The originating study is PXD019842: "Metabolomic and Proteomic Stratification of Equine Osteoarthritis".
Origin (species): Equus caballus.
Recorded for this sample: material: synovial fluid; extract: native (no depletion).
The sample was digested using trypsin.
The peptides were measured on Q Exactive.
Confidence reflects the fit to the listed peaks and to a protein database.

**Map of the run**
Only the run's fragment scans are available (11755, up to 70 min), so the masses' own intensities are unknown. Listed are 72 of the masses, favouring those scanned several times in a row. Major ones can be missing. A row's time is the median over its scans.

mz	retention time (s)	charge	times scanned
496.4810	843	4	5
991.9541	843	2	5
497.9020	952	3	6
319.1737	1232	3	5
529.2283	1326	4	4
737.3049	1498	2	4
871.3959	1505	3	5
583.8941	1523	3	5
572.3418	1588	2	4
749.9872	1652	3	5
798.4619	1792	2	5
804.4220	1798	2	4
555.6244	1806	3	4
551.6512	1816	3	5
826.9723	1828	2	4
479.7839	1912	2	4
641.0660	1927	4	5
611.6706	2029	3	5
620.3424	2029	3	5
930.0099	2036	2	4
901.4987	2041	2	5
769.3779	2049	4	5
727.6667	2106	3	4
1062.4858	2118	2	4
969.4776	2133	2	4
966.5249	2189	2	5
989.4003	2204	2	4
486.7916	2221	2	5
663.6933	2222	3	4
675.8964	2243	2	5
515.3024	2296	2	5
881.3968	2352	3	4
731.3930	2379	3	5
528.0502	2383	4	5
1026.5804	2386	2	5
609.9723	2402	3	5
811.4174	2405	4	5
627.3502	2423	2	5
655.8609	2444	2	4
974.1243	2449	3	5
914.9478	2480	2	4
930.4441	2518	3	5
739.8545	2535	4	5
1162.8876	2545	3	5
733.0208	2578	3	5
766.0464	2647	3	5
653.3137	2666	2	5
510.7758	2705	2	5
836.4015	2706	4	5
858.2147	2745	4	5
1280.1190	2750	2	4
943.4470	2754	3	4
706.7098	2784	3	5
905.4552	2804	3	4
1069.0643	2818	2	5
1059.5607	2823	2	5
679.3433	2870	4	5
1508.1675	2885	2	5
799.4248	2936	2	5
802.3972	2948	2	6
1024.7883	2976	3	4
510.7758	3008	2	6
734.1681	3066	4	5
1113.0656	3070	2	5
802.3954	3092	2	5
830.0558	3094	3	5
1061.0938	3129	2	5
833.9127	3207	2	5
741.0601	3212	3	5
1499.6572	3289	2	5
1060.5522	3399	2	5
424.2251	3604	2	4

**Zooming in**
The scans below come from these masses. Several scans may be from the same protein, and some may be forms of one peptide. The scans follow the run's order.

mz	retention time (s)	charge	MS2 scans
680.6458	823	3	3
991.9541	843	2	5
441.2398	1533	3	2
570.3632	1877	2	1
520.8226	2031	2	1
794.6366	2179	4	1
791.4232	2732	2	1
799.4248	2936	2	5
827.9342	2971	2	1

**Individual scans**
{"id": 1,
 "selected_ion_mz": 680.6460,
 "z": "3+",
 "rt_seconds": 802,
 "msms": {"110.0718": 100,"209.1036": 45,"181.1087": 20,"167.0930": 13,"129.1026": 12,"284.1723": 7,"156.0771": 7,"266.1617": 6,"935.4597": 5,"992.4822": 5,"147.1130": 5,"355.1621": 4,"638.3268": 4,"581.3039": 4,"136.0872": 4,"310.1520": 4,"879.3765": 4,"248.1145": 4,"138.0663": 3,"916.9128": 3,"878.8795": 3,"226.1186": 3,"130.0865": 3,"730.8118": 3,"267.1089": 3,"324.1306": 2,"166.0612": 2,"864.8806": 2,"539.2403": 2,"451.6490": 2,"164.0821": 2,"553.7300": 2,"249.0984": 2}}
Annotated peaks:
| m/z | ion |
|---|---|
| 147.1130 | y1 +K |
| 284.1723 | y2 +H |
| 581.3039 | y5 +PAE |
| 935.4597 | y8 +PQE |
| 209.1036 | b2 +HA |
| 310.1520 | b3 +T |
| 878.8795 | b15++ |
| 129.1026 | y1-H2O |
| 130.0865 | y1-NH3 |
| 266.1617 | y2-H2O |
| 181.1087 | a2 |
| 226.1186 | internal PQ |
| 249.0984 | internal EH-H2O |
| 267.1089 | internal EH |
| 324.1306 | internal EH(+57.02) |
| 355.1621 | internal PQE |
| 110.0718 | immonium H |
| 879.3765 | b15++ isotope |
Shortlist:
1) HATKDDNEH(+57.02)PQEPAEHK [very low]
2) HATKDDNEHPQEPAE(+57.02)HK [very low]
3) HATK(+57.02)DDNEHPQEPAEHK [very low]
From: Serpin family A member 1 (SERPINA1, A0A5F5PRE7), if the peptide is right

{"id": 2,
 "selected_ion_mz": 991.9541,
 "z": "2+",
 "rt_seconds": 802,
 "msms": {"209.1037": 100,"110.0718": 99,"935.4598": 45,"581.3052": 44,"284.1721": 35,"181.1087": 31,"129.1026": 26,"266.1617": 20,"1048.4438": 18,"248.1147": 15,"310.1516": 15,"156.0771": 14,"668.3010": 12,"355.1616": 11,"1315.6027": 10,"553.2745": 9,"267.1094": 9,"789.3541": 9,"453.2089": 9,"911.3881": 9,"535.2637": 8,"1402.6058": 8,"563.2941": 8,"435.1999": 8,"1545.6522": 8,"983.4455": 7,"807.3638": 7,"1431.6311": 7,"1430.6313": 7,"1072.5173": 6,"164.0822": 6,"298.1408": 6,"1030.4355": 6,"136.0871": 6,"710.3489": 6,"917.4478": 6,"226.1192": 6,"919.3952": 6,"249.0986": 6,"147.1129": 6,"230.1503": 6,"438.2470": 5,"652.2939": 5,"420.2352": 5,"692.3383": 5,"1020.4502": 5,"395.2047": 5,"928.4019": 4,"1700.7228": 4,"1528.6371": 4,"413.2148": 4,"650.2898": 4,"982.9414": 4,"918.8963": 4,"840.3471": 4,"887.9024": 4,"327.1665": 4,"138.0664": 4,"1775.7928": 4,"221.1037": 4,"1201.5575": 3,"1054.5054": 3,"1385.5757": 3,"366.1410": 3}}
Annotated peaks:
| m/z | ion |
|---|---|
| 147.1129 | y1 +K |
| 284.1721 | y2 +H |
| 413.2148 | y3 +E |
| 581.3052 | y5 +PA |
| 710.3489 | y6 +E |
| 935.4598 | y8 +PQ |
| 1072.5173 | y9 +H |
| 1201.5575 | y10 +E |
| 1315.6027 | y11 +N |
| 1430.6313 | y12 +D |
| 1545.6522 | y13 +D |
| 887.9024 | y15++ +TK |
| 209.1037 | b2 +HA |
| 310.1516 | b3 +T |
| 438.2470 | b4 +K |
| 553.2745 | b5 +D |
| 668.3010 | b6 +D |
| 911.3881 | b8 +NE |
| 1048.4438 | b9 +H |
| 1402.6058 | b12 +PQE |
| 918.8963 | b16++ |
| 129.1026 | y1-H2O |
| 266.1617 | y2-H2O |
| 395.2047 | y3-H2O |
| 563.2941 | y5-H2O |
| 692.3383 | y6-H2O |
| 917.4478 | y8-H2O |
| 1054.5054 | y9-H2O |
| 1528.6371 | y13-NH3 |
| 420.2352 | b4-H2O |
| 535.2637 | b5-H2O |
| 650.2898 | b6-H2O |
| 1030.4355 | b9-H2O |
| 1385.5757 | b12-NH3 |
| 181.1087 | a2 |
| 1020.4502 | a9 |
| 982.9414 | precursor-H2O++ |
| 983.4455 | precursor-NH3++ |
| 226.1192 | internal PQ |
| 230.1503 | internal TK |
| 249.0986 | internal EH-H2O |
| 267.1094 | internal EH |
| 298.1408 | internal EPA |
| 355.1616 | internal PQE |
| 435.1999 | internal PAEH |
| 652.2939 | internal PQEPAE |
| 110.0718 | immonium H |
| 919.3952 | b16++ isotope |
| 1431.6311 | y12 isotope |
Shortlist:
1) HATKDDNEHPQEPAEHK [high]
From: Serpin family A member 1 (SERPINA1, A0A5F5PRE7)

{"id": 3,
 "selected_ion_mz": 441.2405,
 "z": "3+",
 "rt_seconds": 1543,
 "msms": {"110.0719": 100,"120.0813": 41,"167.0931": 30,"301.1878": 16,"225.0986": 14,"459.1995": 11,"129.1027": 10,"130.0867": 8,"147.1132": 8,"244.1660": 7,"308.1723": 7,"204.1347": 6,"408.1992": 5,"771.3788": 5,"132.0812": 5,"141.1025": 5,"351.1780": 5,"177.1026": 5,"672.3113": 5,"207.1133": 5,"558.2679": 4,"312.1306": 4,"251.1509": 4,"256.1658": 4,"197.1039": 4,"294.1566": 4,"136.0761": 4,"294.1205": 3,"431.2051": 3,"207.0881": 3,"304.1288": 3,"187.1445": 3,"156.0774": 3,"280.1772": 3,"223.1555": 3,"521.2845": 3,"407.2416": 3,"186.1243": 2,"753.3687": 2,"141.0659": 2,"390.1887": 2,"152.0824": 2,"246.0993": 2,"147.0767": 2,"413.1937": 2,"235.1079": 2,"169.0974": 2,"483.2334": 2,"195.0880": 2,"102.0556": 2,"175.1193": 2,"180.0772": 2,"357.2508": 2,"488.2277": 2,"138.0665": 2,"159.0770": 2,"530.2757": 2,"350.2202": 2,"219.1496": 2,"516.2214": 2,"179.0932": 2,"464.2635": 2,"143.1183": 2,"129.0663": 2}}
Annotated peaks:
| m/z | ion |
|---|---|
| 147.1132 | y1 +K |
| 244.1660 | y2 +P |
| 357.2508 | y3 +L |
| 225.0986 | b2 +HS |
| 312.1306 | b3 +S |
| 459.1995 | b4 +F |
| 558.2679 | b5 +V |
| 672.3113 | b6 +N |
| 771.3788 | b7 +V |
| 483.2334 | b8++ +H(+57.02) |
| 129.1027 | y1-H2O |
| 130.0867 | y1-NH3 |
| 207.0881 | b2-H2O |
| 294.1205 | b3-H2O |
| 753.3687 | b7-H2O |
| 197.1039 | a2 |
| 431.2051 | a4 |
| 530.2757 | a5 |
| 207.1133 | internal SF-CO |
| 235.1079 | internal SF |
| 280.1772 | internal H(+57.02)L-CO |
| 294.1566 | internal VH(+57.02) |
| 308.1723 | internal H(+57.02)L |
| 407.2416 | internal VH(+57.02)L |
| 408.1992 | internal NVH(+57.02) |
| 521.2845 | internal NVH(+57.02)L |
| 110.0719 | immonium H |
| 120.0813 | immonium F |
Shortlist:
1) HSSFVNVH(+57.02)LPK [fairly high]
From: Serpin family A member 1 (SERPINA1, A0A5F5PRE7)

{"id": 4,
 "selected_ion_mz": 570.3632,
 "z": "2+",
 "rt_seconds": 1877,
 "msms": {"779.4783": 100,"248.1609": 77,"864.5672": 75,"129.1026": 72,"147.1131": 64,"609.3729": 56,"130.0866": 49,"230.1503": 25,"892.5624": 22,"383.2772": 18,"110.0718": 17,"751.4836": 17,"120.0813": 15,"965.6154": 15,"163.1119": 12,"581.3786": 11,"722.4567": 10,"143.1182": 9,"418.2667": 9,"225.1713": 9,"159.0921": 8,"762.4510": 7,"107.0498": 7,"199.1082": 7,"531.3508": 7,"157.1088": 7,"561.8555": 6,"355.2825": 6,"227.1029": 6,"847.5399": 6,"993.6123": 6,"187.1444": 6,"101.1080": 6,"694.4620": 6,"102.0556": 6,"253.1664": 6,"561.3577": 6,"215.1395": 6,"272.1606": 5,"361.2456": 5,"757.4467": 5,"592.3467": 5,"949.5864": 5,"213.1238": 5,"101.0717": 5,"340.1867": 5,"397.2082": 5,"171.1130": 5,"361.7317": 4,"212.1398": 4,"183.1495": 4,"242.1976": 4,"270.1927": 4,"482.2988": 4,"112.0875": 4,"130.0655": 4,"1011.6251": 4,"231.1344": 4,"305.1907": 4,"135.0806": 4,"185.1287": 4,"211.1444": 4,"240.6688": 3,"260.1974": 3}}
Annotated peaks:
| m/z | ion |
|---|---|
| 147.1131 | y1 +K |
| 248.1609 | y2 +T |
| 361.2456 | y3 +I |
| 418.2667 | y4 +G |
| 531.3508 | y5 +L |
| 757.4467 | y7 +PE |
| 270.1927 | b2 +RI |
| 383.2772 | b3 +L |
| 609.3729 | b5 +PE |
| 305.1907 | b5++ |
| 722.4567 | b6 +L |
| 361.7317 | b6++ |
| 779.4783 | b7 +G |
| 892.5624 | b8 +I |
| 993.6123 | b9 +T |
| 129.1026 | y1-H2O |
| 130.0866 | y1-NH3 |
| 230.1503 | y2-H2O |
| 231.1344 | y2-NH3 |
| 253.1664 | b2-NH3 |
| 592.3467 | b5-NH3 |
| 762.4510 | b7-NH3 |
| 242.1976 | a2 |
| 355.2825 | a3 |
| 581.3786 | a5 |
| 694.4620 | a6 |
| 751.4836 | a7 |
| 864.5672 | a8 |
| 965.6154 | a9 |
| 561.3577 | precursor-H2O++ |
| 143.1182 | internal LG-CO |
| 171.1130 | internal LG |
| 183.1495 | internal LP-CO |
| 187.1444 | internal IT-CO |
| 199.1082 | internal PE-CO |
| 211.1444 | internal LP |
| 215.1395 | internal IT |
| 227.1029 | internal PE |
| 272.1606 | internal GIT |
| 340.1867 | internal LPE |
| 397.2082 | internal PELG |
| 101.1080 | immonium K |
| 102.0556 | immonium E |
| 112.0875 | immonium R-NH3 |
| 561.8555 | precursor-H2O++ isotope |
Shortlist:
1) RILPELGITK [high]
From: Serpin family A member 1 (SERPINA1, A0A5F5PRE7)

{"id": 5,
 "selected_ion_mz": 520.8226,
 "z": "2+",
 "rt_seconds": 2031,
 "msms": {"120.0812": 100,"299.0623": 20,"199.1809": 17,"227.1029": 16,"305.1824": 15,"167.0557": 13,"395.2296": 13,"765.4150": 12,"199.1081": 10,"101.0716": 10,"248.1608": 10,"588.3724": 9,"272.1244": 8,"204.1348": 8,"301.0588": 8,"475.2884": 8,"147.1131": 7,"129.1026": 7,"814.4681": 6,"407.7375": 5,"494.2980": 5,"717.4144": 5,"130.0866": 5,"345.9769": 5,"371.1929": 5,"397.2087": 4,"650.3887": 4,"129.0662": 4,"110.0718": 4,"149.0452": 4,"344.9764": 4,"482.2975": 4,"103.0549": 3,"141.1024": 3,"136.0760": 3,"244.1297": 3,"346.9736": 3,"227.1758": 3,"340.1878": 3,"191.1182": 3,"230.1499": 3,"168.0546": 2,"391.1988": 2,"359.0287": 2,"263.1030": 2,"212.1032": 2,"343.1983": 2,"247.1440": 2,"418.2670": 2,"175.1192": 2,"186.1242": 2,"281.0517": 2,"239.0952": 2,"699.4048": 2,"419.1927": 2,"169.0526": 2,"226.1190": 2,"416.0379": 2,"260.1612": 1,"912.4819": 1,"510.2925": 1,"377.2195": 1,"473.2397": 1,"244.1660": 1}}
Annotated peaks: none made
Shortlist: unknown

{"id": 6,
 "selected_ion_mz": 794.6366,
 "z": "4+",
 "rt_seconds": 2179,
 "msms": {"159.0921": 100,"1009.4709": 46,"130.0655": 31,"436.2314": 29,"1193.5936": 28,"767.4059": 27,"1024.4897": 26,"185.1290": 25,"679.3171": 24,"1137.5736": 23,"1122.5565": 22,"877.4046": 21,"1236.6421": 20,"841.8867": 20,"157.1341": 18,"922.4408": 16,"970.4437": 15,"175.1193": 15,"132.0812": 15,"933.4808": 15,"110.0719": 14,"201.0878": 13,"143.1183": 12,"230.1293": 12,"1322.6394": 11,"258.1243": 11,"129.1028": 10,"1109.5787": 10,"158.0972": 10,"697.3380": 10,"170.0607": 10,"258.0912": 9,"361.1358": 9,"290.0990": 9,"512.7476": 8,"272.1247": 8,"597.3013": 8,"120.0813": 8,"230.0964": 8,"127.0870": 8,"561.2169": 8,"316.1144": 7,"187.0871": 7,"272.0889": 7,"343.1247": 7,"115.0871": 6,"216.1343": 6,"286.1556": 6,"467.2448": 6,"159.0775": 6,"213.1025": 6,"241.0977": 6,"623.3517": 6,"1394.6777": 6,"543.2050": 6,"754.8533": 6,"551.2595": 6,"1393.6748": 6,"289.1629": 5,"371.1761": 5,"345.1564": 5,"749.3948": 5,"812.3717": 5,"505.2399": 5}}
Annotated peaks:
| m/z | ion |
|---|---|
| 175.1193 | y1 +R |
| 289.1629 | y2 +N |
| 436.2314 | y3 +F |
| 551.2595 | y4 +D |
| 679.3171 | y5 +Q |
| 922.4408 | y7 +KD |
| 1009.4709 | y8 +S |
| 505.2399 | y8++ |
| 1122.5565 | y9 +L |
| 1193.5936 | y10 +A |
| 597.3013 | y10++ |
| 1322.6394 | y11 +E |
| 1393.6748 | y12 +A |
| 697.3380 | y12++ |
| 754.8533 | y13++ +D |
| 841.8867 | y15++ +SS |
| 877.4046 | y16++ +A |
| 970.4437 | y17++ +W |
| 185.1290 | b2 +LA |
| 623.3517 | b6 |
| 767.4059 | b8 +GS |
| 1024.4897 | b10 +PC(+57.02) |
| 512.7476 | b10++ |
| 1137.5736 | b11 +L |
| 1236.6421 | b12 +V |
| 749.3948 | b8-H2O |
| 157.1341 | a2 |
| 1109.5787 | a11 |
| 159.0775 | internal AS |
| 201.0878 | internal AE |
| 216.1343 | internal SK |
| 230.0964 | internal PC(+57.02)-CO |
| 230.1293 | internal WA-CO |
| 258.0912 | internal PC(+57.02) |
| 258.1243 | internal WA |
| 272.0889 | internal SSD-H2O |
| 272.1247 | internal AEA |
| 286.1556 | internal VW |
| 290.0990 | internal SSD |
| 316.1144 | internal DAE |
| 345.1564 | internal WAS |
| 361.1358 | internal ASSD |
| 371.1761 | internal PC(+57.02)L |
| 110.0719 | immonium H |
| 120.0813 | immonium F |
| 159.0921 | immonium W |
| 1394.6777 | y12 isotope |
Shortlist:
1) LAVTTHGSPC(+57.02)LVWASSDAEALSKDQDFNR [high]
From: Prothrombin (F2, F7BFJ1)

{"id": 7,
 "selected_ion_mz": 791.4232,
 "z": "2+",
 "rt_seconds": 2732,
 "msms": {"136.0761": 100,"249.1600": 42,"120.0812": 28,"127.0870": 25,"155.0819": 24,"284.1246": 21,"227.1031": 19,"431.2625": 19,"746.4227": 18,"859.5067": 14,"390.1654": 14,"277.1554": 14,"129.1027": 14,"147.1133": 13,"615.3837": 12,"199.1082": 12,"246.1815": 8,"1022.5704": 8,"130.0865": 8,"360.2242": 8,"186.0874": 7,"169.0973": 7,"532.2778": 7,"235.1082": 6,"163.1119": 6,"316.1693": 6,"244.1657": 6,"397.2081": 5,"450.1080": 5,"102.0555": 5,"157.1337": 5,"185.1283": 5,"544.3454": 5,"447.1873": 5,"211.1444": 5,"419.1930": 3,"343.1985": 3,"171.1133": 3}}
Annotated peaks:
| m/z | ion |
|---|---|
| 147.1133 | y1 +K |
| 246.1815 | y2 +V |
| 360.2242 | y3 +N |
| 431.2625 | y4 +A |
| 544.3454 | y5 +I |
| 615.3837 | y6 +A |
| 746.4227 | y7 +M |
| 859.5067 | y8 +L |
| 1022.5704 | y9 +Y |
| 277.1554 | b2 +YL |
| 129.1027 | y1-H2O |
| 130.0865 | y1-NH3 |
| 343.1985 | y3-NH3 |
| 316.1693 | b3-H2O |
| 249.1600 | a2 |
| 127.0870 | internal GP-CO |
| 155.0819 | internal GP |
| 157.1337 | internal AI-CO |
| 171.1133 | internal LG |
| 185.1283 | internal AI |
| 186.0874 | internal AN |
| 199.1082 | internal PE-CO |
| 227.1031 | internal PE |
| 284.1246 | internal GPE |
| 390.1654 | internal PEY |
| 397.2081 | internal LGPE |
| 447.1873 | internal GPEY |
| 102.0555 | immonium E |
| 136.0761 | immonium Y |
Shortlist:
1) YLGPEYLMAIANVK [high]
From: Transferrin (TF, F6PKE1)

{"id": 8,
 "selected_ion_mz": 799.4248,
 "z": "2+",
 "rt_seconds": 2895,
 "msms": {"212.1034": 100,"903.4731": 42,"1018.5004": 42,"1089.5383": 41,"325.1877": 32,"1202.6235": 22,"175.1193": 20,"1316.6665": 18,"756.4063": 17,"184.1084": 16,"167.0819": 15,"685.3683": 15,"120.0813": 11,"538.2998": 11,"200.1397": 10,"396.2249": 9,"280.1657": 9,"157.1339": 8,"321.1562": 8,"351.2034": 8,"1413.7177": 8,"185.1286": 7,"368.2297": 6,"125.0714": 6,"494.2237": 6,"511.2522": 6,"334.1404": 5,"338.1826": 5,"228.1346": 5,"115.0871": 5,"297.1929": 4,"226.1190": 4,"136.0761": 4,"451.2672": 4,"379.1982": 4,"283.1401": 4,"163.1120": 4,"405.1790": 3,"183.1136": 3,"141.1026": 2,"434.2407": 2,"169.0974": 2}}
Annotated peaks:
| m/z | ion |
|---|---|
| 175.1193 | y1 +R |
| 338.1826 | y2 +Y |
| 451.2672 | y3 +L |
| 538.2998 | y4 +S |
| 685.3683 | y5 +F |
| 756.4063 | y6 +A |
| 903.4731 | y7 +F |
| 1018.5004 | y8 +D |
| 1089.5383 | y9 +A |
| 1202.6235 | y10 +L |
| 1316.6665 | y11 +N |
| 1413.7177 | y12 +P |
| 185.1286 | b2 +IA |
| 396.2249 | b4 +PN |
| 321.1562 | y2-NH3 |
| 434.2407 | y3-NH3 |
| 379.1982 | b4-NH3 |
| 157.1339 | a2 |
| 368.2297 | a4 |
| 141.1026 | internal AP-CO |
| 169.0974 | internal AP |
| 184.1084 | internal PN-CO |
| 200.1397 | internal NL-CO |
| 212.1034 | internal PN |
| 228.1346 | internal NL |
| 283.1401 | internal APN |
| 325.1877 | internal PNL |
| 334.1404 | internal ADF |
| 405.1790 | internal ADFA |
| 511.2522 | internal FSLY |
| 120.0813 | immonium F |
| 136.0761 | immonium Y |
Shortlist:
1) IAPNLADFAFSLYR [high]
From: Serpin family A member 1 (SERPINA1, A0A5F5PRE7)

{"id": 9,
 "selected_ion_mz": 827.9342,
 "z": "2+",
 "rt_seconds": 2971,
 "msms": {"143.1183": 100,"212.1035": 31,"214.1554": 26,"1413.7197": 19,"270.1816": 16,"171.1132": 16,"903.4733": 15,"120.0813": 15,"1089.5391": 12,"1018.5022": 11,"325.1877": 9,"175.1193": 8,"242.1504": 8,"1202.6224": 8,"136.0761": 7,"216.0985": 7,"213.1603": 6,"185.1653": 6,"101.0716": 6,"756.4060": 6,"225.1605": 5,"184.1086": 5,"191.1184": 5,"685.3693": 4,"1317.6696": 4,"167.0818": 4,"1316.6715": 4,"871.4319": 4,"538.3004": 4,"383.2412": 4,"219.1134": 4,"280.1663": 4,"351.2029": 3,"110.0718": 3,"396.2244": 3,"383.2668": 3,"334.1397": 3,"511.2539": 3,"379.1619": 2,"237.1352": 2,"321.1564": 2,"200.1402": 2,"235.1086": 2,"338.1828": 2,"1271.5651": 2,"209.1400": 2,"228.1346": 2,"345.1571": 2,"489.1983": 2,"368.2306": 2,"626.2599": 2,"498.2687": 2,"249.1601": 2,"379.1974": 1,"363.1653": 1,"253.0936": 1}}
Compared with scan 8, the neutral mass is about 57.02 Da heavier. The peaks in common include that scan's y5, y6, y7, y8, y9, y10, y11 and y12. Moved by the same mass: that scan's b2 to 242.1504.
Annotated peaks:
| m/z | ion |
|---|---|
| 175.1193 | y1 +R |
| 338.1828 | y2 +Y |
| 538.3004 | y4 +SL |
| 685.3693 | y5 +F |
| 756.4060 | y6 +A |
| 903.4733 | y7 +F |
| 1018.5022 | y8 +D |
| 1089.5391 | y9 +A |
| 1202.6224 | y10 +L |
| 1316.6715 | y11 +N |
| 1413.7197 | y12 +P |
| 171.1132 | b1 +(+57.02)-I |
| 242.1504 | b2 +A |
| 321.1564 | y2-NH3 |
| 143.1183 | a1 |
| 214.1554 | a2 |
| 184.1086 | internal PN-CO |
| 191.1184 | internal FA-CO |
| 200.1402 | internal NL-CO |
| 212.1035 | internal PN |
| 219.1134 | internal FA |
| 228.1346 | internal NL |
| 235.1086 | internal FS |
| 325.1877 | internal PNL |
| 334.1397 | internal ADF |
| 396.2244 | internal APNL |
| 511.2539 | internal FSLY |
| 120.0813 | immonium F |
| 136.0761 | immonium Y |
| 1317.6696 | y11 isotope |
Shortlist:
1) (+57.02)-IAPNLADFAFSLYR [fairly high]
From: Serpin family A member 1 (SERPINA1, A0A5F5PRE7)

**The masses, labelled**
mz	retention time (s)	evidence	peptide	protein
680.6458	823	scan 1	HATKDDNEH(+57.02)PQEPAEHK (only a guess)	SERPINA1, if the peptide is right
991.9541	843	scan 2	HATKDDNEHPQEPAEHK	SERPINA1
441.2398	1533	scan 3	HSSFVNVH(+57.02)LPK	SERPINA1
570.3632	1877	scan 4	RILPELGITK	SERPINA1
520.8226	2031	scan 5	not assigned	-
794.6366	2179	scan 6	LAVTTHGSPC(+57.02)LVWASSDAEALSKDQDFNR	Prothrombin (F7BFJ1)
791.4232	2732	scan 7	YLGPEYLMAIANVK	Transferrin (F6PKE1)
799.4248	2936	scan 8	IAPNLADFAFSLYR	SERPINA1
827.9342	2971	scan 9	(+57.02)-IAPNLADFAFSLYR	SERPINA1

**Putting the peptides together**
- Scans 2, 3, 4, 8 and 9: 4 peptides of Serpin family A member 1 (SERPINA1, A0A5F5PRE7). These scans cover residues 36-66, 328-337 and 348-358 of its 462 residues. Scan 1 may belong here too.